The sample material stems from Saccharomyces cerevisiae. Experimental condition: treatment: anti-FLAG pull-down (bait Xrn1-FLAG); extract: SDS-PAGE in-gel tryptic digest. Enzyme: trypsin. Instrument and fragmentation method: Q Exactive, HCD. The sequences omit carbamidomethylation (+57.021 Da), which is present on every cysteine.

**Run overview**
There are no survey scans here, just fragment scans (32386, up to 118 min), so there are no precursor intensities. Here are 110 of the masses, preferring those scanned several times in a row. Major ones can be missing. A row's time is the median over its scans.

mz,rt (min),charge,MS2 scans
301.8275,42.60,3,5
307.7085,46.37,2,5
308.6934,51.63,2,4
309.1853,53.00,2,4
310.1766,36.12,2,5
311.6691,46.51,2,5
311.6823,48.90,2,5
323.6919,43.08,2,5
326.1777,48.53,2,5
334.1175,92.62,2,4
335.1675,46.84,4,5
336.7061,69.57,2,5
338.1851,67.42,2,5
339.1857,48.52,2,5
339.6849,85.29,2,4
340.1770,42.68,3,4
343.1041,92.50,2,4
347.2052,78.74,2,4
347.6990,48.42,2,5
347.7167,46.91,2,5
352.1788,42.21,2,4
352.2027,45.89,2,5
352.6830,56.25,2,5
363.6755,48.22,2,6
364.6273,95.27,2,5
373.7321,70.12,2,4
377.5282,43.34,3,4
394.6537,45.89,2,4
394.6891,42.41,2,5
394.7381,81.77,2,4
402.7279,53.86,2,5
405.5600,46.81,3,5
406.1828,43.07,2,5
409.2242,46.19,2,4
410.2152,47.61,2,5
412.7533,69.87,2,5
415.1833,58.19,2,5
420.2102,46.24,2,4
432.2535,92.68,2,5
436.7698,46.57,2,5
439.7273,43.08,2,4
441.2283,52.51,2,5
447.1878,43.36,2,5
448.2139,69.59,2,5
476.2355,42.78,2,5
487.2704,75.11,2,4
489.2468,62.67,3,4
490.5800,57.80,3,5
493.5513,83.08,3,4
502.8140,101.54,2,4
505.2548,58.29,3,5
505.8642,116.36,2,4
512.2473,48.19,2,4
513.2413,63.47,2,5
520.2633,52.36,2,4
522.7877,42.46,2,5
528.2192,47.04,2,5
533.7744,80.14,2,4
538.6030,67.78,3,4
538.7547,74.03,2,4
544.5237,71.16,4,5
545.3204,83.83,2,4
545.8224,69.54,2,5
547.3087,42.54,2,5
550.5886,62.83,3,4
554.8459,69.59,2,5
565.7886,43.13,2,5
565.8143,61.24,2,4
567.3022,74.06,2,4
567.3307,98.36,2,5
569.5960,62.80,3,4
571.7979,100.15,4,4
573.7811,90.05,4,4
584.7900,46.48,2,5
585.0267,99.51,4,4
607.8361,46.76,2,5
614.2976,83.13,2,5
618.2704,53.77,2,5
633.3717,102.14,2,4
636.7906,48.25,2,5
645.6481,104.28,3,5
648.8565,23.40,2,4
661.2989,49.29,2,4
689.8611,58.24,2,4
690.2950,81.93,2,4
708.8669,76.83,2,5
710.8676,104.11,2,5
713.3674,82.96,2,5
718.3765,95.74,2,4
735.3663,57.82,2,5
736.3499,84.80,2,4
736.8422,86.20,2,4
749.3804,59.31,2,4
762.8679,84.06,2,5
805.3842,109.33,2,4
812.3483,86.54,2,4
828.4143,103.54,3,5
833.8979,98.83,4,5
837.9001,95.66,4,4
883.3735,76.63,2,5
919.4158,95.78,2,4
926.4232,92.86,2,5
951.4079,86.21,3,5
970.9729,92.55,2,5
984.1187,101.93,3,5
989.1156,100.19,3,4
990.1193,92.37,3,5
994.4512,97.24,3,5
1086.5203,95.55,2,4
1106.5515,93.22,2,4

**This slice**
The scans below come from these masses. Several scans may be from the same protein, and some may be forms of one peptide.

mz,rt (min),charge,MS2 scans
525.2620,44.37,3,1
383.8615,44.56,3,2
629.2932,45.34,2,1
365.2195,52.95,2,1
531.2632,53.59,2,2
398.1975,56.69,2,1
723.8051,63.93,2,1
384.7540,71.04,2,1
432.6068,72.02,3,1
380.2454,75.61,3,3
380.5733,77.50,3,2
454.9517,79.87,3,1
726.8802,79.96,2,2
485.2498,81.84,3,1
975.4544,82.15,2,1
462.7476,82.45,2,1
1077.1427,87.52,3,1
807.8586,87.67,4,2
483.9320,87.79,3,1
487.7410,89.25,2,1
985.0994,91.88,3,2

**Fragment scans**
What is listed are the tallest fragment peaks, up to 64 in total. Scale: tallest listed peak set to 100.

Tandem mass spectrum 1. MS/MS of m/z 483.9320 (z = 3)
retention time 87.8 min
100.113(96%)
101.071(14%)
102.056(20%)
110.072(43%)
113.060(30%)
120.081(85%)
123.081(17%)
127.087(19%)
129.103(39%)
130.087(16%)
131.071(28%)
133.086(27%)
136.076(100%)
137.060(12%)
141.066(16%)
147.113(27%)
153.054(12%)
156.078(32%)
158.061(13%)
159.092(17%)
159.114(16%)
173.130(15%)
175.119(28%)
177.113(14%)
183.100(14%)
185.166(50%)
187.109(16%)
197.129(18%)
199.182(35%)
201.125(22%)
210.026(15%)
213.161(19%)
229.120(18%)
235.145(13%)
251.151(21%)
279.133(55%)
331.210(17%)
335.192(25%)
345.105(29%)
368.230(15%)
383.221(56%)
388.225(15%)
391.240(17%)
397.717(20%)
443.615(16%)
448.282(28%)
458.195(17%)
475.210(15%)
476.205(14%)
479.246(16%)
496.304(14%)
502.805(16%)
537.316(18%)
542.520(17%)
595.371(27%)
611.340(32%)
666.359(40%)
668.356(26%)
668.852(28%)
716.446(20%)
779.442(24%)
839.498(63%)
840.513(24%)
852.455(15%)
Top candidate: LDNDLVIESFRK isolated at M+1 (probable)
Protein: [Pyruvate dehydrogenase [acetyl-transferring]]-phosphatase 1, mitochondrial (PTC5, Q12511)
Interpreted peaks:
| m/z | ion |
|---|---|
| 147.113 | y1 |
| 537.316 | y4 |
| 666.359 | y5 |
| 779.442 | y6 |
| 496.304 | y8^2+ |
| 668.356 | y11^2+ |
| 229.120 | b2 |
| 458.195 | b4 |
| 129.103 | y1-H2O |
| 130.087 | y1-NH3 |
| 201.125 | a2 |
| 102.056 | E immonium |
| 120.081 | F immonium |
| 668.852 | y11^2+ iso1 |

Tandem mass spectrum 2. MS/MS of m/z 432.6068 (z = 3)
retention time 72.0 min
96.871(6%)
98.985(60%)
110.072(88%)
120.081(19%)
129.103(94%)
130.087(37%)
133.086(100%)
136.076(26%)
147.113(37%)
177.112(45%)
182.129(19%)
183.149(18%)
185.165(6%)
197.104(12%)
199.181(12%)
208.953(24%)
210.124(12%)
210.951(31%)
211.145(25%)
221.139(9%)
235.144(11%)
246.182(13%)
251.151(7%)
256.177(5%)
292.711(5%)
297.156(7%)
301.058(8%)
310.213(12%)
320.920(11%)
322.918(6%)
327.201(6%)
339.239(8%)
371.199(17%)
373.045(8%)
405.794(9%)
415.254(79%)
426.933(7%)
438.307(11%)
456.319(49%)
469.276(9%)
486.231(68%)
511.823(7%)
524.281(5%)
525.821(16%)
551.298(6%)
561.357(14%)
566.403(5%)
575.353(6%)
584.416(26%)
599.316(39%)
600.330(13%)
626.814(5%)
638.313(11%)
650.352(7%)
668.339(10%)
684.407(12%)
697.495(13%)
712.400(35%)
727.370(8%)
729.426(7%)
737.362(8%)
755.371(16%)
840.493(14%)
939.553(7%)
Top candidate: RVN(deam)DIIKPLVK (secure)
Protein: RNA polymerase II-associated protein 1 (PAF1, P38351)
Interpreted peaks:
| m/z | ion |
|---|---|
| 147.113 | y1 |
| 246.182 | y2 |
| 456.319 | y4 |
| 584.416 | y5 |
| 292.711 | y5^2+ |
| 697.495 | y6 |
| 405.794 | y7^2+ |
| 256.177 | b2 |
| 486.231 | b4 |
| 599.316 | b5 |
| 712.400 | b6 |
| 840.493 | b7 |
| 469.276 | b8^2+ |
| 525.821 | b9^2+ |
| 575.353 | b10^2+ |
| 129.103 | y1-H2O |
| 130.087 | y1-NH3 |
| 438.307 | y4-H2O |
| 561.357 | y10-H2O^2+ |
| 684.407 | a6 |
| 426.933 | precursor-NH3^3+ |
| 310.213 | internal-PLV |
| 339.239 | internal-IKP |

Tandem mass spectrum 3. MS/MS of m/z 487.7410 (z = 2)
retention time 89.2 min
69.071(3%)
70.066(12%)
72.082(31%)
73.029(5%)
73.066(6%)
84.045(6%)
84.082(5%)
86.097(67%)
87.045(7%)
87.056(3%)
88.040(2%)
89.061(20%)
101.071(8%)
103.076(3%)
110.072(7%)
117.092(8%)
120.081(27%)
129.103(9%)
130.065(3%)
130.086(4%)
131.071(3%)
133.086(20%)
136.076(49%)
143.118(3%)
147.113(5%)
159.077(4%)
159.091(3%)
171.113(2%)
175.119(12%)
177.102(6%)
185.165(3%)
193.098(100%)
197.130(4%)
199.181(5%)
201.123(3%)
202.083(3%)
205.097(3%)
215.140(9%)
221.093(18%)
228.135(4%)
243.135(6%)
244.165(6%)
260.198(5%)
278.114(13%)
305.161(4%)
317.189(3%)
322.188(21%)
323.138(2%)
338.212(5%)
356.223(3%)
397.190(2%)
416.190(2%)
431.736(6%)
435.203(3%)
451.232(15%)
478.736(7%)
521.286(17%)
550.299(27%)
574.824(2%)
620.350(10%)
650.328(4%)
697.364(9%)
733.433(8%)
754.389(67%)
Top candidate: GYGFVEFR (secure)
Protein: Nucleolar protein 4 (NOP4, P37838)
Interpreted peaks:
| m/z | ion |
|---|---|
| 175.119 | y1 |
| 322.188 | y2 |
| 451.232 | y3 |
| 550.299 | y4 |
| 697.364 | y5 |
| 754.389 | y6 |
| 221.093 | b2 |
| 278.114 | b3 |
| 305.161 | y2-NH3 |
| 193.098 | a2 |
| 478.736 | precursor-H2O^2+ |
| 177.102 | internal-GF-CO |
| 205.097 | internal-GF |
| 72.082 | V immonium |
| 84.045 | E-H2O immonium |
| 120.081 | F immonium |
| 136.076 | Y immonium |

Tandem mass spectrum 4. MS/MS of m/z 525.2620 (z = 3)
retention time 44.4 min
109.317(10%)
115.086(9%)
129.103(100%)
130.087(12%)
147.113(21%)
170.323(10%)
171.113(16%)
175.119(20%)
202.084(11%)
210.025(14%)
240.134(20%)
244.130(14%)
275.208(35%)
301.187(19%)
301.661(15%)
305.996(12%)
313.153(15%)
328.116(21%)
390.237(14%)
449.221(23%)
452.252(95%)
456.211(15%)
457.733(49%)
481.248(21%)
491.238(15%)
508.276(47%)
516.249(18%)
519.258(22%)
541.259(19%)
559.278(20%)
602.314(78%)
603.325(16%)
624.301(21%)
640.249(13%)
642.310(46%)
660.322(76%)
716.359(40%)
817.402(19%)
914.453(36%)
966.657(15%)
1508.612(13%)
Top candidate: KEEATTPTNPDDKK (secure)
Protein: Nucleolar protein 4 (NOP4, P37838)
Interpreted peaks:
| m/z | ion |
|---|---|
| 147.113 | y1 |
| 275.208 | y2 |
| 390.237 | y3 |
| 602.314 | y5 |
| 301.661 | y5^2+ |
| 716.359 | y6 |
| 817.402 | y7 |
| 914.453 | y8 |
| 457.733 | y8^2+ |
| 559.278 | b5 |
| 660.322 | b6 |
| 129.103 | y1-H2O |
| 130.087 | y1-NH3 |
| 244.130 | y4-H2O^2+ |
| 449.221 | y8-NH3^2+ |
| 240.134 | b2-H2O |
| 541.259 | b5-H2O |
| 642.310 | b6-H2O |
| 519.258 | precursor-H2O^3+ |
| 313.153 | internal-PTN |
| 328.116 | internal-PDD |
| 456.211 | internal-PDDK |

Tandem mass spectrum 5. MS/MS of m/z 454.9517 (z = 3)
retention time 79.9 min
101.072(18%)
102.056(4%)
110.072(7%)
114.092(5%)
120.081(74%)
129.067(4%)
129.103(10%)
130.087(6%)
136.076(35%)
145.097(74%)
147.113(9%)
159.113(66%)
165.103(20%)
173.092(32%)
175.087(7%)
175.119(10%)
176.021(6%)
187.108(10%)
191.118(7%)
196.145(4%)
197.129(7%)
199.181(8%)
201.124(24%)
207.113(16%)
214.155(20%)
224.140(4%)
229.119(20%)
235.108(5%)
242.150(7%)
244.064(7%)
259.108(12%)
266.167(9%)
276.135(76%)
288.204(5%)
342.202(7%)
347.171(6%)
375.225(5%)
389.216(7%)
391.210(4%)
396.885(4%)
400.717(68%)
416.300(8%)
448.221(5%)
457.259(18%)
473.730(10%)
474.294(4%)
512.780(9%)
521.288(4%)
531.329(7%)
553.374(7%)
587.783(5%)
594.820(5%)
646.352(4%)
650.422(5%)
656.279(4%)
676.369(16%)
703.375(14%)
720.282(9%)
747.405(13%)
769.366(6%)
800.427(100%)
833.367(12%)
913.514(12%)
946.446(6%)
Top candidate: KLAALESPPPVLK (uncertain)
Protein: Vacuolar protein sorting-associated protein 1 (VPS1, P21576), if the peptide is right
Interpreted peaks:
| m/z | ion |
|---|---|
| 147.113 | y1 |
| 553.374 | y5 |
| 650.422 | y6 |
| 129.103 | y1-H2O |
| 130.087 | y1-NH3 |
| 102.056 | E immonium |

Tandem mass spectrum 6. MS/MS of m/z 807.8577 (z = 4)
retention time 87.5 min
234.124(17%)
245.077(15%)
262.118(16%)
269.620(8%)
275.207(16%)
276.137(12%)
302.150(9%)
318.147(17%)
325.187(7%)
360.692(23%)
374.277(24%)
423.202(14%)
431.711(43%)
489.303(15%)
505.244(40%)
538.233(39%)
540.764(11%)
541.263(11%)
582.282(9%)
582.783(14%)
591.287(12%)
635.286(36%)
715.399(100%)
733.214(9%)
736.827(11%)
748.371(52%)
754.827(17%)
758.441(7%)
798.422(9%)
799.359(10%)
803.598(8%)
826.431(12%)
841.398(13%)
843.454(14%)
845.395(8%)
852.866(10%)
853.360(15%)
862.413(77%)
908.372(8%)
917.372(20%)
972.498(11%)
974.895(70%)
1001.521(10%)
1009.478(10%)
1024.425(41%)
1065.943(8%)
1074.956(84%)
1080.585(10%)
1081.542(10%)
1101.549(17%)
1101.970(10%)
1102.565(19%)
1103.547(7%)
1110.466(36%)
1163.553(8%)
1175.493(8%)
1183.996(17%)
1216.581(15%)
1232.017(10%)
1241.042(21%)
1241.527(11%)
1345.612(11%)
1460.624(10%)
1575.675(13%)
Top candidate: M(ox)KFDPINFATVDEEDDEDEEQPEDVKK (secure)
Protein: RNA polymerase II-associated protein 1 (PAF1, P38351)
Interpreted peaks:
| m/z | ion |
|---|---|
| 275.207 | y2 |
| 374.277 | y3 |
| 489.303 | y4 |
| 715.399 | y6 |
| 843.454 | y7 |
| 972.498 | y8 |
| 1101.549 | y9 |
| 1216.581 | y10 |
| 1345.612 | y11 |
| 1460.624 | y12 |
| 1575.675 | y13 |
| 852.866 | y14^2+ |
| 917.372 | y15^2+ |
| 974.895 | y16^2+ |
| 1024.425 | y17^2+ |
| 1074.956 | y18^2+ |
| 1110.466 | y19^2+ |
| 1183.996 | y20^2+ |
| 1241.042 | y21^2+ |
| 276.137 | b2 |
| 423.202 | b3 |
| 538.233 | b4 |
| 269.620 | b4^2+ |
| 635.286 | b5 |
| 318.147 | b5^2+ |
| 748.371 | b6 |
| 862.413 | b7 |
| 431.711 | b7^2+ |
| 1009.478 | b8 |
| 505.244 | b8^2+ |
| 540.764 | b9^2+ |
| 591.287 | b10^2+ |
| 826.431 | y7-NH3 |
| 908.372 | y15-H2O^2+ |
| 1065.943 | y18-H2O^2+ |
| 1101.970 | y19-NH3^2+ |
| 1175.493 | y20-NH3^2+ |
| 1232.017 | y21-H2O^2+ |
| 845.395 | b7-NH3 |
| 1163.553 | b10-H2O |
| 582.282 | b10-H2O^2+ |
| 582.783 | b10-NH3^2+ |
| 803.598 | precursor-NH3^4+ |
| 234.124 | internal-NF-CO |
| 245.077 | internal-DE |
| 262.118 | internal-NF |
| 325.187 | internal-PIN |
| 541.263 | b9^2+ iso1 |

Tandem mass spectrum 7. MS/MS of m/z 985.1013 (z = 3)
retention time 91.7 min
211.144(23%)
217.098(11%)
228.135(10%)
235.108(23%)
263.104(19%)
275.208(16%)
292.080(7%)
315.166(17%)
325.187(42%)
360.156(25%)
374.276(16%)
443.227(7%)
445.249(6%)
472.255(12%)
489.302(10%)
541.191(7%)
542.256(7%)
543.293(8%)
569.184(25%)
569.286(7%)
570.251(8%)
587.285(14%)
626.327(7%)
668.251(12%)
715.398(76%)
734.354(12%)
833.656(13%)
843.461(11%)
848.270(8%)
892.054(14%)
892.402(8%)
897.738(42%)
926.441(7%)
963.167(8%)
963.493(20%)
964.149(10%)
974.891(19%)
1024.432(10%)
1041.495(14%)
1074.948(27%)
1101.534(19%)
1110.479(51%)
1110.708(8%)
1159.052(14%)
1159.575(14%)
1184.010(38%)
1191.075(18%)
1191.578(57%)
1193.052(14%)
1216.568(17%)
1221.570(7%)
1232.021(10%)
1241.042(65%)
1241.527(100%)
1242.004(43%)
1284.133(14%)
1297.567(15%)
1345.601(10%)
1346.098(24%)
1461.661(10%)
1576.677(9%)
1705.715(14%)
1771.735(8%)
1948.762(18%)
Against scan 6, the neutral mass is about 275.12 Da lighter. The peaks in common include scan 6's y10, y11, y16^2+, y17^2+, y18^2+, y19^2+, y20^2+ and y21^2+. Shifted by that mass: that scan's b7 to 587.285 (b5 here), b8 to 734.354 (b6 here).
Top candidate: FDPINFATVDEEDDEDEEQPEDVKK (secure)
Protein: RNA polymerase II-associated protein 1 (PAF1, P38351)
Interpreted peaks:
| m/z | ion |
|---|---|
| 275.208 | y2 |
| 374.276 | y3 |
| 489.302 | y4 |
| 715.398 | y6 |
| 843.461 | y7 |
| 1101.534 | y9 |
| 1216.568 | y10 |
| 1345.601 | y11 |
| 1948.762 | y16 |
| 974.891 | y16^2+ |
| 1024.432 | y17^2+ |
| 1074.948 | y18^2+ |
| 1110.479 | y19^2+ |
| 1184.010 | y20^2+ |
| 1241.042 | y21^2+ |
| 1297.567 | y22^2+ |
| 1346.098 | y23^2+ |
| 897.738 | y23^3+ |
| 263.104 | b2 |
| 360.156 | b3 |
| 587.285 | b5 |
| 734.354 | b6 |
| 1232.021 | y21-H2O^2+ |
| 570.251 | b5-NH3 |
| 235.108 | a2 |
| 211.144 | internal-PI |
| 228.135 | internal-IN |
| 325.187 | internal-PIN |
| 472.255 | internal-PINF |
| 543.293 | internal-PINFA |

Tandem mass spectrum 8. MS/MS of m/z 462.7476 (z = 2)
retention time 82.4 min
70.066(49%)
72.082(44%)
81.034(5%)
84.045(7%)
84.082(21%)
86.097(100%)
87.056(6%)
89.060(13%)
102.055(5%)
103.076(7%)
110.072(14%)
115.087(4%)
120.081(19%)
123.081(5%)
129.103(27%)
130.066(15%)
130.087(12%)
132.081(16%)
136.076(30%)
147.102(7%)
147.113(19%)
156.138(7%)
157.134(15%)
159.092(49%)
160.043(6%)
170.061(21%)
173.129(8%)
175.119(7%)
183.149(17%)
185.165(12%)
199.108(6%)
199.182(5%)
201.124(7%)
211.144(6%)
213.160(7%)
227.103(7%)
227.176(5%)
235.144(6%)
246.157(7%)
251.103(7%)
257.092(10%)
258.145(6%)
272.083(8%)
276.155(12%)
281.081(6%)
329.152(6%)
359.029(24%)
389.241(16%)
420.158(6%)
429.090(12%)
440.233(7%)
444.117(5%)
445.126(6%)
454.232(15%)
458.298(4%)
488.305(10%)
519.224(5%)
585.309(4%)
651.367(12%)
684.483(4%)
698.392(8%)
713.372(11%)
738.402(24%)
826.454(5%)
Top candidate: WSYVLEK (secure)
Protein: Sterol O-acyltransferase 2 (ARE2, P53629)
Interpreted peaks:
| m/z | ion |
|---|---|
| 147.113 | y1 |
| 276.155 | y2 |
| 389.241 | y3 |
| 488.305 | y4 |
| 651.367 | y5 |
| 738.402 | y6 |
| 129.103 | y1-H2O |
| 130.087 | y1-NH3 |
| 258.145 | y2-H2O |
| 454.232 | precursor-NH3^2+ |
| 185.165 | internal-VL-CO |
| 213.160 | internal-VL |
| 251.103 | internal-SY |
| 72.082 | V immonium |
| 84.045 | E-H2O immonium |
| 84.082 | K-NH3 immonium |
| 86.097 | L/I immonium |
| 102.055 | E immonium |
| 136.076 | Y immonium |
| 159.092 | W immonium |

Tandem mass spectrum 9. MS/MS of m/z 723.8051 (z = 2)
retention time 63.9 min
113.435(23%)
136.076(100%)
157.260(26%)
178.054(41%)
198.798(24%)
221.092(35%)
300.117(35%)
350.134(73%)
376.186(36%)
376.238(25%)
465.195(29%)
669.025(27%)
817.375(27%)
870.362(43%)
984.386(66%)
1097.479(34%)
Top candidate: YGEINSEDYDNK (probable)
Protein: Signal recognition particle subunit SRP68 (SRP68, P38687)
Interpreted peaks:
| m/z | ion |
|---|---|
| 376.186 | y3 |
| 870.362 | y7 |
| 984.386 | y8 |
| 1097.479 | y9 |
| 221.092 | b2 |
| 350.134 | b3 |
| 136.076 | Y immonium |

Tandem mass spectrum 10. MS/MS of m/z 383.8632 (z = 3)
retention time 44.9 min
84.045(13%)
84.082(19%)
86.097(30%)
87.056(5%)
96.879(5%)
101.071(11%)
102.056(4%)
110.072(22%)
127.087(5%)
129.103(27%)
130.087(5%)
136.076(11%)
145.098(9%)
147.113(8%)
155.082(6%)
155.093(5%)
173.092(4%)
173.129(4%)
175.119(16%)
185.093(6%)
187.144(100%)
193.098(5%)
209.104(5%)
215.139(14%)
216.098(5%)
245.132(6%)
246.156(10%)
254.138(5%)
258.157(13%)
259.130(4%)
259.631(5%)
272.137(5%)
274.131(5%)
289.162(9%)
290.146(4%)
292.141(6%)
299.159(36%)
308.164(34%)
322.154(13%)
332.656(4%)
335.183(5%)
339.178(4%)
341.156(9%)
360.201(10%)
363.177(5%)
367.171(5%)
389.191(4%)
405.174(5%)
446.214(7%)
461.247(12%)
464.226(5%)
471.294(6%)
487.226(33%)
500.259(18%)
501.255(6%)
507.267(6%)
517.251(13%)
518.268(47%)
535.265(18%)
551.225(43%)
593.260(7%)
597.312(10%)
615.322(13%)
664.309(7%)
Top candidate: GPHATAPGTNAR (secure)
Protein: 3-hydroxy-3-methylglutaryl-coenzyme A reductase 1 (HMG1, P12683)
Interpreted peaks:
| m/z | ion |
|---|---|
| 175.119 | y1 |
| 246.156 | y2 |
| 360.201 | y3 |
| 461.247 | y4 |
| 518.268 | y5 |
| 615.322 | y6 |
| 308.164 | y6^2+ |
| 155.082 | b2 |
| 292.141 | b3 |
| 363.177 | b4 |
| 464.226 | b5 |
| 535.265 | b6 |
| 500.259 | y5-H2O |
| 597.312 | y6-H2O |
| 299.159 | y6-H2O^2+ |
| 274.131 | b3-H2O |
| 446.214 | b5-H2O |
| 517.251 | b6-H2O |
| 259.130 | b6-H2O^2+ |
| 127.087 | a2 |
| 335.183 | a4 |
| 507.267 | a6 |
| 87.056 | N immonium |
| 110.072 | H immonium |

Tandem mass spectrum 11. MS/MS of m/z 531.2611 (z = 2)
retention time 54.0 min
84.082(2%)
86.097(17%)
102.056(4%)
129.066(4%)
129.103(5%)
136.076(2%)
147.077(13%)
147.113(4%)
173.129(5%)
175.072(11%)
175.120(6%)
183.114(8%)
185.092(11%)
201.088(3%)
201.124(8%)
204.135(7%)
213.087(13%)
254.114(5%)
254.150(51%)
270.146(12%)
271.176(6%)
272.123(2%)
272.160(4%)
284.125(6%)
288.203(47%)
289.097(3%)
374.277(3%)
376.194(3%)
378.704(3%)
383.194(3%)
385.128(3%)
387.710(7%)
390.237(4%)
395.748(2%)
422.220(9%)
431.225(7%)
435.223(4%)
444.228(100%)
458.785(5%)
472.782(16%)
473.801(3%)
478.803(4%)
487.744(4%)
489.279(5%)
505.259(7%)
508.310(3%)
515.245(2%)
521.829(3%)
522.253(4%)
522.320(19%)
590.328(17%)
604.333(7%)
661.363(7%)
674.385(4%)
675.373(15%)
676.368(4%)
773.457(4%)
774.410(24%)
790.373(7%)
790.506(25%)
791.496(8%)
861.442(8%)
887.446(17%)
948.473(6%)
Top candidate: SSPDAVDSVGK (secure)
Protein: Sterol O-acyltransferase 2 (ARE2, P53629)
Interpreted peaks:
| m/z | ion |
|---|---|
| 147.113 | y1 |
| 204.135 | y2 |
| 390.237 | y4 |
| 505.259 | y5 |
| 604.333 | y6 |
| 675.373 | y7 |
| 887.446 | y9 |
| 444.228 | y9^2+ |
| 487.744 | y10^2+ |
| 175.072 | b2 |
| 272.123 | b3 |
| 129.103 | y1-H2O |
| 435.223 | y9-H2O^2+ |
| 254.114 | b3-H2O |
| 147.077 | a2 |
| 522.253 | precursor-H2O^2+ |
| 284.125 | internal-PDA |
| 383.194 | internal-PDAV |
| 84.082 | K-NH3 immonium |

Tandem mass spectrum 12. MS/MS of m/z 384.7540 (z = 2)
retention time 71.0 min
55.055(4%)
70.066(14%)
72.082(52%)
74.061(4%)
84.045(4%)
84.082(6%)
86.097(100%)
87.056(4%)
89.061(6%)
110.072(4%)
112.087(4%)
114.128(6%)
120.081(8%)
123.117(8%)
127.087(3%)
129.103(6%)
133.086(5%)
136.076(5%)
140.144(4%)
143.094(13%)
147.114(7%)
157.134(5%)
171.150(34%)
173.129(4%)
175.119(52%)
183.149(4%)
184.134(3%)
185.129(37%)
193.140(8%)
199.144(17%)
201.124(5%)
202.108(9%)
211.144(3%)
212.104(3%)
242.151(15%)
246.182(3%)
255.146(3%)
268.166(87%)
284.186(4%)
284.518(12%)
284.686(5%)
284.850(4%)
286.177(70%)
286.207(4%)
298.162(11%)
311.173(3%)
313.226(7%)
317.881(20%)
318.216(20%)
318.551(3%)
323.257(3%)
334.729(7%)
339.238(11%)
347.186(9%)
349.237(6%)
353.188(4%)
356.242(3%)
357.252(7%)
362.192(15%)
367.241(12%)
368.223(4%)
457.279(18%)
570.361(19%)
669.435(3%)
Top candidate: VVLPNVK (secure)
Protein: Nuclear cap-binding protein complex subunit 1 (STO1, P34160)
Interpreted peaks:
| m/z | ion |
|---|---|
| 147.114 | y1 |
| 246.182 | y2 |
| 457.279 | y4 |
| 570.361 | y5 |
| 669.435 | y6 |
| 199.144 | b2 |
| 129.103 | y1-H2O |
| 171.150 | a2 |
| 311.173 | internal-PNV |
| 70.066 | P immonium |
| 72.082 | V immonium |
| 84.082 | K-NH3 immonium |
| 86.097 | L/I immonium |
| 87.056 | N immonium |

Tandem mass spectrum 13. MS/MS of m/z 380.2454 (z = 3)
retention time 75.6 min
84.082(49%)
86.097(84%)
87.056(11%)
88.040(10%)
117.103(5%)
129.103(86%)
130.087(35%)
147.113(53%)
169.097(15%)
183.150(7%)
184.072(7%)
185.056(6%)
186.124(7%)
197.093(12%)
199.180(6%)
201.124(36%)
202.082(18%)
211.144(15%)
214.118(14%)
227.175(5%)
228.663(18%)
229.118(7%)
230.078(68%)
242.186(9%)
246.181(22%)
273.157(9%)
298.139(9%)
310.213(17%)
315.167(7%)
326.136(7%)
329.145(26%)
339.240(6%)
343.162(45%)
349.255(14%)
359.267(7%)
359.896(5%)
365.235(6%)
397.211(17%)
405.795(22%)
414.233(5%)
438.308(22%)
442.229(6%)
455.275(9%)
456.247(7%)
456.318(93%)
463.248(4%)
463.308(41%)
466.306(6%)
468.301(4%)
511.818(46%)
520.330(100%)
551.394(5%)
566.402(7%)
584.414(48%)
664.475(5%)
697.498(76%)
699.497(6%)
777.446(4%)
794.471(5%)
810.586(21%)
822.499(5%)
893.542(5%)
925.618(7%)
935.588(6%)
Relative to scan 2, the neutral mass is about 157.08 Da lighter. Shared peaks include scan 2's y1, y2, y4, y5, y6 and y7^2+. Moved by the same mass: scan 2's b4 to 329.145 (b3 here), b5 to 442.229 (b4 here).
Top candidate: VNDIIKPLVK (secure)
Protein: RNA polymerase II-associated protein 1 (PAF1, P38351)
Interpreted peaks:
| m/z | ion |
|---|---|
| 147.113 | y1 |
| 246.181 | y2 |
| 359.267 | y3 |
| 456.318 | y4 |
| 228.663 | y4^2+ |
| 584.414 | y5 |
| 697.498 | y6 |
| 349.255 | y6^2+ |
| 810.586 | y7 |
| 405.795 | y7^2+ |
| 925.618 | y8 |
| 463.308 | y8^2+ |
| 520.330 | y9^2+ |
| 214.118 | b2 |
| 329.145 | b3 |
| 442.229 | b4 |
| 893.542 | b8 |
| 129.103 | y1-H2O |
| 130.087 | y1-NH3 |
| 438.308 | y4-H2O |
| 511.818 | y9-NH3^2+ |
| 197.093 | b2-NH3 |
| 186.124 | a2 |
| 414.233 | a4 |
| 183.150 | internal-PL-CO |
| 199.180 | internal-II-CO |
| 201.124 | internal-DI-CO |
| 202.082 | internal-ND-CO |
| 211.144 | internal-PL |
| 227.175 | internal-II |
| 229.118 | internal-DI |
| 230.078 | internal-ND |
| 242.186 | internal-IK |
| 310.213 | internal-PLV |
| 339.240 | internal-IKP |
| 343.162 | internal-NDI |
| 456.247 | internal-NDII |
| 84.082 | K-NH3 immonium |
| 86.097 | L/I immonium |
| 87.056 | N immonium |
| 88.040 | D immonium |

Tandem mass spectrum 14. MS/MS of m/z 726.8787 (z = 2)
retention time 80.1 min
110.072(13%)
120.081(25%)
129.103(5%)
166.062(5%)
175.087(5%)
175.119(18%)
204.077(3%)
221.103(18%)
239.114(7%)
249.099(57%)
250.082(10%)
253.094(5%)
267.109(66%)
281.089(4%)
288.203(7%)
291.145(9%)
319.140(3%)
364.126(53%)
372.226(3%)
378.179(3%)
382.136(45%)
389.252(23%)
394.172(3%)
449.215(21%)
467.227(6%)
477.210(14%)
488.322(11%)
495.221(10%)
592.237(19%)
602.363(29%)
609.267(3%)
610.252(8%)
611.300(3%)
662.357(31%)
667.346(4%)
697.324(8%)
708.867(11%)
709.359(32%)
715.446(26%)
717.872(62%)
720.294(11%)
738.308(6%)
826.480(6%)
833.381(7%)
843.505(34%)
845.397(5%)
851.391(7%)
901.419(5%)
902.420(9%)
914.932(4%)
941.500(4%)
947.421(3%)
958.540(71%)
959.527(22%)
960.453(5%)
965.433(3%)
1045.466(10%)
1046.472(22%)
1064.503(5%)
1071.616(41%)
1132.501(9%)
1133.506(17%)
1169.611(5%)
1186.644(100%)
Top candidate: EHDIDQLNVTLR (secure)
Protein: RNA polymerase II-associated protein 1 (PAF1, P38351)
Interpreted peaks:
| m/z | ion |
|---|---|
| 175.119 | y1 |
| 288.203 | y2 |
| 389.252 | y3 |
| 488.322 | y4 |
| 602.363 | y5 |
| 715.446 | y6 |
| 843.505 | y7 |
| 958.540 | y8 |
| 1071.616 | y9 |
| 1186.644 | y10 |
| 662.357 | y11^2+ |
| 267.109 | b2 |
| 382.136 | b3 |
| 495.221 | b4 |
| 610.252 | b5 |
| 738.308 | b6 |
| 851.391 | b7 |
| 965.433 | b8 |
| 1064.503 | b9 |
| 372.226 | y3-NH3 |
| 826.480 | y7-NH3 |
| 941.500 | y8-NH3 |
| 1169.611 | y10-NH3 |
| 249.099 | b2-H2O |
| 364.126 | b3-H2O |
| 477.210 | b4-H2O |
| 592.237 | b5-H2O |
| 720.294 | b6-H2O |
| 833.381 | b7-H2O |
| 947.421 | b8-H2O |
| 239.114 | a2 |
| 467.227 | a4 |
| 717.872 | precursor-H2O^2+ |
| 253.094 | internal-HD |
| 110.072 | H immonium |

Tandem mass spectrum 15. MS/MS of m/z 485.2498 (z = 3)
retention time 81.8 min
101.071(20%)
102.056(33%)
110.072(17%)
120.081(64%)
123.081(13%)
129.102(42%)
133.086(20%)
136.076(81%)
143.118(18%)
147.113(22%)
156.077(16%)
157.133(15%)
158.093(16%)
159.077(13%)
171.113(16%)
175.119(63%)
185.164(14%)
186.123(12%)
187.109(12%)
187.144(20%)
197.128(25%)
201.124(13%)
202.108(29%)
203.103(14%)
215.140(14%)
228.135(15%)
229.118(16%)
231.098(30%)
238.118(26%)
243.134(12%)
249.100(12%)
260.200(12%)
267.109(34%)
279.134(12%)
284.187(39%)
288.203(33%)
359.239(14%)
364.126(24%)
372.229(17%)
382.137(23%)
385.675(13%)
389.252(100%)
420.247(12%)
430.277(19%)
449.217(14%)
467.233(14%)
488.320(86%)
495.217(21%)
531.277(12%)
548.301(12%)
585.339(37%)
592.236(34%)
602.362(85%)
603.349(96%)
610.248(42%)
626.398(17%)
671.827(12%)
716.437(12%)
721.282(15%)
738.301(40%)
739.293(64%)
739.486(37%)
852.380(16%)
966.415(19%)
Against scan 14, this peptide measures about 0.98 Da heavier. Recurring here: that scan's b3, b4, b5, y1, y2, y3, y4 and y5. Shifted by that mass: that scan's b6 to 739.293, b7 to 852.380, b8 to 966.415.
Top candidate: EHDIDQ(deam)LNVTLR (favoured); or EHDIDQLN(deam)VTLR (outside chance)
Too few site-determining ions to place the modification firmly.
Protein: RNA polymerase II-associated protein 1 (PAF1, P38351)
Interpreted peaks under the best match:
| m/z | ion |
|---|---|
| 175.119 | y1 |
| 288.203 | y2 |
| 389.252 | y3 |
| 488.320 | y4 |
| 602.362 | y5 |
| 267.109 | b2 |
| 382.137 | b3 |
| 495.217 | b4 |
| 610.248 | b5 |
| 739.293 | b6 |
| 852.380 | b7 |
| 966.415 | b8 |
| 158.093 | y1-NH3 |
| 372.229 | y3-NH3 |
| 186.123 | y3-H2O^2+ |
| 585.339 | y5-NH3 |
| 249.100 | b2-H2O |
| 364.126 | b3-H2O |
| 592.236 | b5-H2O |
| 721.282 | b6-H2O |
| 102.056 | a1 |
| 187.144 | internal-TL-CO |
| 197.128 | internal-TL-H2O |
| 201.124 | internal-VT |
| 215.140 | internal-TL |
| 228.135 | internal-LN |
| 229.118 | internal-DI |
| 243.134 | internal-Q(deam)L |
| 110.072 | H immonium |

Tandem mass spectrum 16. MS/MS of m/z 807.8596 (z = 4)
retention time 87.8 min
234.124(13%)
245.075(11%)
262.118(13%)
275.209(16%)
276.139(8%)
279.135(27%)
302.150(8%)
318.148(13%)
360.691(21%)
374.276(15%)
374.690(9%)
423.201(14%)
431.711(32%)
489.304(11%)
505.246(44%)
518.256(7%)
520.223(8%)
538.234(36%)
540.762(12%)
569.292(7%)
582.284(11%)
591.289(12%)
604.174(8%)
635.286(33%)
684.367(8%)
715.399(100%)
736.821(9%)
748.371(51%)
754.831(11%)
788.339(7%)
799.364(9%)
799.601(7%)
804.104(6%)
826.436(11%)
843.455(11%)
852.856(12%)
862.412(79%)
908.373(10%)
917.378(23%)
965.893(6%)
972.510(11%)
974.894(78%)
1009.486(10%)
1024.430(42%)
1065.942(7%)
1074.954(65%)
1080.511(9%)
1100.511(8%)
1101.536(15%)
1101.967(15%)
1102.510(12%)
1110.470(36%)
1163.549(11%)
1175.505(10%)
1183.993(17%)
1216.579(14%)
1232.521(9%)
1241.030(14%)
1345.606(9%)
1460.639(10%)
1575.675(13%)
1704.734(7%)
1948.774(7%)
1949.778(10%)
The same precursor as scan 6 and at about the same time. Recurring here: scan 6's y14^2+, y15^2+, y16^2+, y17^2+, y18^2+, y19^2+, y20^2+ and y21^2+.
Top candidate: M(ox)KFDPINFATVDEEDDEDEEQPEDVKK (secure)
Protein: RNA polymerase II-associated protein 1 (PAF1, P38351)
Interpreted peaks:
| m/z | ion |
|---|---|
| 275.209 | y2 |
| 374.276 | y3 |
| 489.304 | y4 |
| 715.399 | y6 |
| 843.455 | y7 |
| 972.510 | y8 |
| 1101.536 | y9 |
| 1216.579 | y10 |
| 1345.606 | y11 |
| 1460.639 | y12 |
| 1575.675 | y13 |
| 788.339 | y13^2+ |
| 1704.734 | y14 |
| 852.856 | y14^2+ |
| 917.378 | y15^2+ |
| 1948.774 | y16 |
| 974.894 | y16^2+ |
| 1024.430 | y17^2+ |
| 1074.954 | y18^2+ |
| 1110.470 | y19^2+ |
| 1183.993 | y20^2+ |
| 1241.030 | y21^2+ |
| 276.139 | b2 |
| 423.201 | b3 |
| 538.234 | b4 |
| 635.286 | b5 |
| 318.148 | b5^2+ |
| 748.371 | b6 |
| 374.690 | b6^2+ |
| 862.412 | b7 |
| 431.711 | b7^2+ |
| 1009.486 | b8 |
| 505.246 | b8^2+ |
| 1080.511 | b9 |
| 540.762 | b9^2+ |
| 591.289 | b10^2+ |
| 826.436 | y7-NH3 |
| 908.373 | y15-H2O^2+ |
| 965.893 | y16-H2O^2+ |
| 1065.942 | y18-H2O^2+ |
| 1101.967 | y19-NH3^2+ |
| 1175.505 | y20-NH3^2+ |
| 1232.521 | y21-NH3^2+ |
| 520.223 | b4-H2O |
| 684.367 | b6-CH4SO |
| 1163.549 | b10-H2O |
| 582.284 | b10-H2O^2+ |
| 234.124 | internal-NF-CO |
| 262.118 | internal-NF |
| 569.292 | internal-PEDVK |
| 1949.778 | y16 iso1 |

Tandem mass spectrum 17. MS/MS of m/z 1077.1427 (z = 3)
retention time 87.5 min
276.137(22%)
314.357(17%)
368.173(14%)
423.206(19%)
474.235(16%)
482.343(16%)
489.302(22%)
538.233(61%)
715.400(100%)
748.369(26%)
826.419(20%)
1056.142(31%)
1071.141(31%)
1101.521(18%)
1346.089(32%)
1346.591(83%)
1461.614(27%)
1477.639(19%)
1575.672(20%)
Top candidate: M(ox)KFDPINFATVDEEDDEDEEQPEDVKK isolated at M+1 (favoured); or M(ox)KFDPIN(deam)FATVDEEDDEDEEQPEDVKK (outside chance)
The 1 Da shift has two readings: isotope or deamidation.
Protein: RNA polymerase II-associated protein 1 (PAF1, P38351)
Interpreted peaks under the best match:
| m/z | ion |
|---|---|
| 489.302 | y4 |
| 715.400 | y6 |
| 1575.672 | y13 |
| 1346.089 | y23^2+ |
| 276.137 | b2 |
| 423.206 | b3 |
| 538.233 | b4 |
| 748.369 | b6 |
| 826.419 | y7-NH3 |
| 474.235 | b4-CH4SO |
| 1071.141 | precursor-NH3^3+ |
| 1346.591 | y23^2+ iso1 |

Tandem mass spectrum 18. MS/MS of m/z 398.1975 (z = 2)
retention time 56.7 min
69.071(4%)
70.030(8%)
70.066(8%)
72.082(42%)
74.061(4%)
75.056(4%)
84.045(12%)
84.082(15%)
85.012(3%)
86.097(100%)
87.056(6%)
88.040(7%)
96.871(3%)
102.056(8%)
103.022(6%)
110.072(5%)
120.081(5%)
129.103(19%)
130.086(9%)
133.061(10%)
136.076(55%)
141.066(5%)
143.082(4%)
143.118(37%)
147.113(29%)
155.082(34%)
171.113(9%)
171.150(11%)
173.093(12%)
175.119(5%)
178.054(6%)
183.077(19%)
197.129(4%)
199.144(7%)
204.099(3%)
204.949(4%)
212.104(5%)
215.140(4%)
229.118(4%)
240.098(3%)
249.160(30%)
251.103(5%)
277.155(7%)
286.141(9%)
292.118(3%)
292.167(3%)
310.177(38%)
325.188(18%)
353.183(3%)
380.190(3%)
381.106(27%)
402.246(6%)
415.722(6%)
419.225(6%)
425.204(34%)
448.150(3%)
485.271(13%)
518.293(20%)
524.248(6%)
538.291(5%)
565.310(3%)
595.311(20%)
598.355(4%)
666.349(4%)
Top candidate: EAGIDYK (secure)
Protein: Dihydrolipoyl dehydrogenase, mitochondrial (LPD1, P09624)
Interpreted peaks:
| m/z | ion |
|---|---|
| 147.113 | y1 |
| 310.177 | y2 |
| 425.204 | y3 |
| 538.291 | y4 |
| 595.311 | y5 |
| 666.349 | y6 |
| 129.103 | y1-H2O |
| 130.086 | y1-NH3 |
| 292.167 | y2-H2O |
| 183.077 | b2-H2O |
| 240.098 | b3-H2O |
| 353.183 | b4-H2O |
| 102.056 | a1 |
| 173.093 | a2 |
| 143.118 | internal-GI-CO |
| 171.113 | internal-GI |
| 229.118 | internal-ID |
| 286.141 | internal-GID |
| 84.045 | E-H2O immonium |
| 84.082 | K-NH3 immonium |
| 86.097 | L/I immonium |
| 88.040 | D immonium |
| 136.076 | Y immonium |

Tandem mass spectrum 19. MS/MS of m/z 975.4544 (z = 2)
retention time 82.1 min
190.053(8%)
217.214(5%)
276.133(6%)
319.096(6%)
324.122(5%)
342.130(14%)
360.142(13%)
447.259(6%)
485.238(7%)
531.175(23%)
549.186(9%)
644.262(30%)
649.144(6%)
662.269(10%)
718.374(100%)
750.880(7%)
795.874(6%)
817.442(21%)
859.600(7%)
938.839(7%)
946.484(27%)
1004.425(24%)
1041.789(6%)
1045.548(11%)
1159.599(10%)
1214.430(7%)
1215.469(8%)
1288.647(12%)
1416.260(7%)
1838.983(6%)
Top candidate: (ac)-M(ox)EETIENVEVPSSNVSK (secure)
Protein: Nucleolar protein 4 (NOP4, P37838)
Interpreted peaks:
| m/z | ion |
|---|---|
| 447.259 | y4 |
| 718.374 | y7 |
| 817.442 | y8 |
| 946.484 | y9 |
| 1045.548 | y10 |
| 1159.599 | y11 |
| 1288.647 | y12 |
| 190.053 | b1 |
| 319.096 | b2 |
| 549.186 | b4 |
| 662.269 | b5 |
| 1004.425 | b8 |
| 531.175 | b4-H2O |
| 644.262 | b5-H2O |
| 342.130 | internal-EET-H2O |
| 360.142 | internal-EET |
| 485.238 | internal-PSSNV |

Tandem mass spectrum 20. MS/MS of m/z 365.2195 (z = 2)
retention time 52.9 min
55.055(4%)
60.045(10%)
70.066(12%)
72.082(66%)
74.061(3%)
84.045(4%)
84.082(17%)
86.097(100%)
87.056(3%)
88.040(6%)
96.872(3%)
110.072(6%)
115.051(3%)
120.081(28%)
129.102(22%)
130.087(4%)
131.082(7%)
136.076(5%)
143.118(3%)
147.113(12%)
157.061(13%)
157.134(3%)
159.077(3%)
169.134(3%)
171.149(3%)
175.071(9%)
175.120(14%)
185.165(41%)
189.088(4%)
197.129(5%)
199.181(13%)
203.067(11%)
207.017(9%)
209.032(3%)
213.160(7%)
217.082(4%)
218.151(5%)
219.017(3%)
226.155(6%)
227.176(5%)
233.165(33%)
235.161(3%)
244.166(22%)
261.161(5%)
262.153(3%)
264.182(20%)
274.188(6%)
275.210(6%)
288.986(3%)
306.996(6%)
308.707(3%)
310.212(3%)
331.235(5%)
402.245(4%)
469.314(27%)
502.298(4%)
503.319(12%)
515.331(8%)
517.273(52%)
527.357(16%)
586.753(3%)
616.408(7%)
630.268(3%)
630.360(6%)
Top candidate: no confident match

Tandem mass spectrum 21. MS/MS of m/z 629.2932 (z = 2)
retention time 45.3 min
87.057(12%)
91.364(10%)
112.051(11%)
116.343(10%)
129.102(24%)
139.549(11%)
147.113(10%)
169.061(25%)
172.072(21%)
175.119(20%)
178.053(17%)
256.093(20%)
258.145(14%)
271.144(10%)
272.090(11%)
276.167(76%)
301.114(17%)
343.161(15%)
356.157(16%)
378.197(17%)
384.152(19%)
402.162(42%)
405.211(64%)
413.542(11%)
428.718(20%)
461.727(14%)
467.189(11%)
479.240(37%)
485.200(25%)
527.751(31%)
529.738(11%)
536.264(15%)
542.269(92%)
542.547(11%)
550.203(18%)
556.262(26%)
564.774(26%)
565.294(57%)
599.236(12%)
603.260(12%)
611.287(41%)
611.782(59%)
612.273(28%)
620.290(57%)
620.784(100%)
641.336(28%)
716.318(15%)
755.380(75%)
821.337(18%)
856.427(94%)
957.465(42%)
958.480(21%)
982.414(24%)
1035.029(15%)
Top candidate: (ac)-SGNTTNVHETR (secure)
Protein: Peroxisomal membrane protein PEX30 (PEX30, Q06169)
Interpreted peaks:
| m/z | ion |
|---|---|
| 175.119 | y1 |
| 276.167 | y2 |
| 405.211 | y3 |
| 542.269 | y4 |
| 641.336 | y5 |
| 755.380 | y6 |
| 378.197 | y6^2+ |
| 856.427 | y7 |
| 428.718 | y7^2+ |
| 479.240 | y8^2+ |
| 536.264 | y9^2+ |
| 564.774 | y10^2+ |
| 301.114 | b3 |
| 402.162 | b4 |
| 716.318 | b7 |
| 982.414 | b9 |
| 527.751 | y9-NH3^2+ |
| 556.262 | y10-NH3^2+ |
| 169.061 | b2-H2O |
| 384.152 | b4-H2O |
| 485.200 | b5-H2O |
| 599.236 | b6-H2O |
| 620.290 | precursor-H2O^2+ |
| 620.784 | precursor-NH3^2+ |
| 172.072 | internal-GN |
| 87.057 | N immonium |

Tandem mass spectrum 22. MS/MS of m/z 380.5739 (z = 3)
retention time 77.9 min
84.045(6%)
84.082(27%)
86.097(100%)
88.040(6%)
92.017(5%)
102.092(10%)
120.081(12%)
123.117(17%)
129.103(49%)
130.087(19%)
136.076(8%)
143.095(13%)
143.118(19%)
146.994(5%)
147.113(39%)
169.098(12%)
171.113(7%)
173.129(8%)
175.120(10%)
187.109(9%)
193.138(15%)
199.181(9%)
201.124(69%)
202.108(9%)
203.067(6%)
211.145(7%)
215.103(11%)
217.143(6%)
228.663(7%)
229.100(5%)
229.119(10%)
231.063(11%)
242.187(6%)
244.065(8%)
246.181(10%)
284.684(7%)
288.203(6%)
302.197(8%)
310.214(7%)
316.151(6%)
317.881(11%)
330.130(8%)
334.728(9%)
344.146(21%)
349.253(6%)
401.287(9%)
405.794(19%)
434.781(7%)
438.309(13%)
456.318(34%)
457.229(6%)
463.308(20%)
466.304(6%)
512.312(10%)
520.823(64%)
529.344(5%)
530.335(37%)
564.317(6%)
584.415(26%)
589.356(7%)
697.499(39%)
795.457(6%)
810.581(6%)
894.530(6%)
Compared with scan 13, the neutral mass is about 0.99 Da heavier. The peaks in common include that scan's y4, y4^2+, y5, y6, y6^2+, y7, y7^2+ and y8^2+. Moved by the same mass, divided by the ion's charge: scan 13's b2 to 215.103, b3 to 330.130, b8 to 894.530, y9^2+ to 520.823.
Top candidate: VN(deam)DIIKPLVK (secure)
Protein: RNA polymerase II-associated protein 1 (PAF1, P38351)
Interpreted peaks:
| m/z | ion |
|---|---|
| 147.113 | y1 |
| 246.181 | y2 |
| 456.318 | y4 |
| 228.663 | y4^2+ |
| 584.415 | y5 |
| 697.499 | y6 |
| 349.253 | y6^2+ |
| 810.581 | y7 |
| 405.794 | y7^2+ |
| 463.308 | y8^2+ |
| 520.823 | y9^2+ |
| 215.103 | b2 |
| 330.130 | b3 |
| 894.530 | b8 |
| 129.103 | y1-H2O |
| 130.087 | y1-NH3 |
| 438.309 | y4-H2O |
| 512.312 | y9-NH3^2+ |
| 187.109 | a2 |
| 201.124 | internal-DI-CO |
| 203.067 | internal-N(deam)D-CO |
| 211.145 | internal-PL |
| 229.119 | internal-DI |
| 231.063 | internal-N(deam)D |
| 242.187 | internal-IK |
| 310.214 | internal-PLV |
| 344.146 | internal-N(deam)DI |
| 457.229 | internal-N(deam)DII |
| 84.082 | K-NH3 immonium |
| 86.097 | L/I immonium |
| 88.040 | D immonium |

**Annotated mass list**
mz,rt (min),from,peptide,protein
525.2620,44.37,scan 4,KEEATTPTNPDDKK,NOP4
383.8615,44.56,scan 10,GPHATAPGTNAR,HMG1
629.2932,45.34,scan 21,(ac)-SGNTTNVHETR,PEX30
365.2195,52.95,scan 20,unknown,-
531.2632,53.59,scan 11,SSPDAVDSVGK,ARE2
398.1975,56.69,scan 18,EAGIDYK,LPD1
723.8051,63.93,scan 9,YGEINSEDYDNK,SRP68
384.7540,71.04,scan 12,VVLPNVK,STO1
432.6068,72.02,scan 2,RVN(deam)DIIKPLVK,PAF1
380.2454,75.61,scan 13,VNDIIKPLVK,PAF1
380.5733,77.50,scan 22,VN(deam)DIIKPLVK,PAF1
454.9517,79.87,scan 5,KLAALESPPPVLK (only a guess),"VPS1, if the peptide is right"
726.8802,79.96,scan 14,EHDIDQLNVTLR,PAF1
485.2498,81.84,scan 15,EHDIDQ(deam)LNVTLR (site uncertain),PAF1
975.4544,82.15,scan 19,(ac)-M(ox)EETIENVEVPSSNVSK,NOP4
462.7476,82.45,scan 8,WSYVLEK,ARE2
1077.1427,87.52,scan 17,M(ox)KFDPINFATVDEEDDEDEEQPEDVKK isolated at M+1 (uncertain),PAF1
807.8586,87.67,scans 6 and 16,M(ox)KFDPINFATVDEEDDEDEEQPEDVKK,PAF1
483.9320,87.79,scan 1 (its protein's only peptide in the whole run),LDNDLVIESFRK isolated at M+1,PTC5 (rests on one peptide)
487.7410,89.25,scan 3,GYGFVEFR,NOP4
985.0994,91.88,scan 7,FDPINFATVDEEDDEDEEQPEDVKK,PAF1

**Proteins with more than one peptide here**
- Scans 2, 6, 7, 13, 14, 15, 16, 17 and 22: 5 peptides of RNA polymerase II-associated protein 1 (PAF1, P38351). These scans cover residues 314-336 and 351-377 of its 445 residues.
- Scans 3, 4 and 19: 3 peptides of Nucleolar protein 4 (NOP4, P37838). These scans cover residues 1-17, 554-561 and 652-665 of its 685 residues.
- Scans 8 and 11: 2 peptides of Sterol O-acyltransferase 2 (ARE2, P53629). These scans cover residues 175-185 and 432-438 of its 642 residues.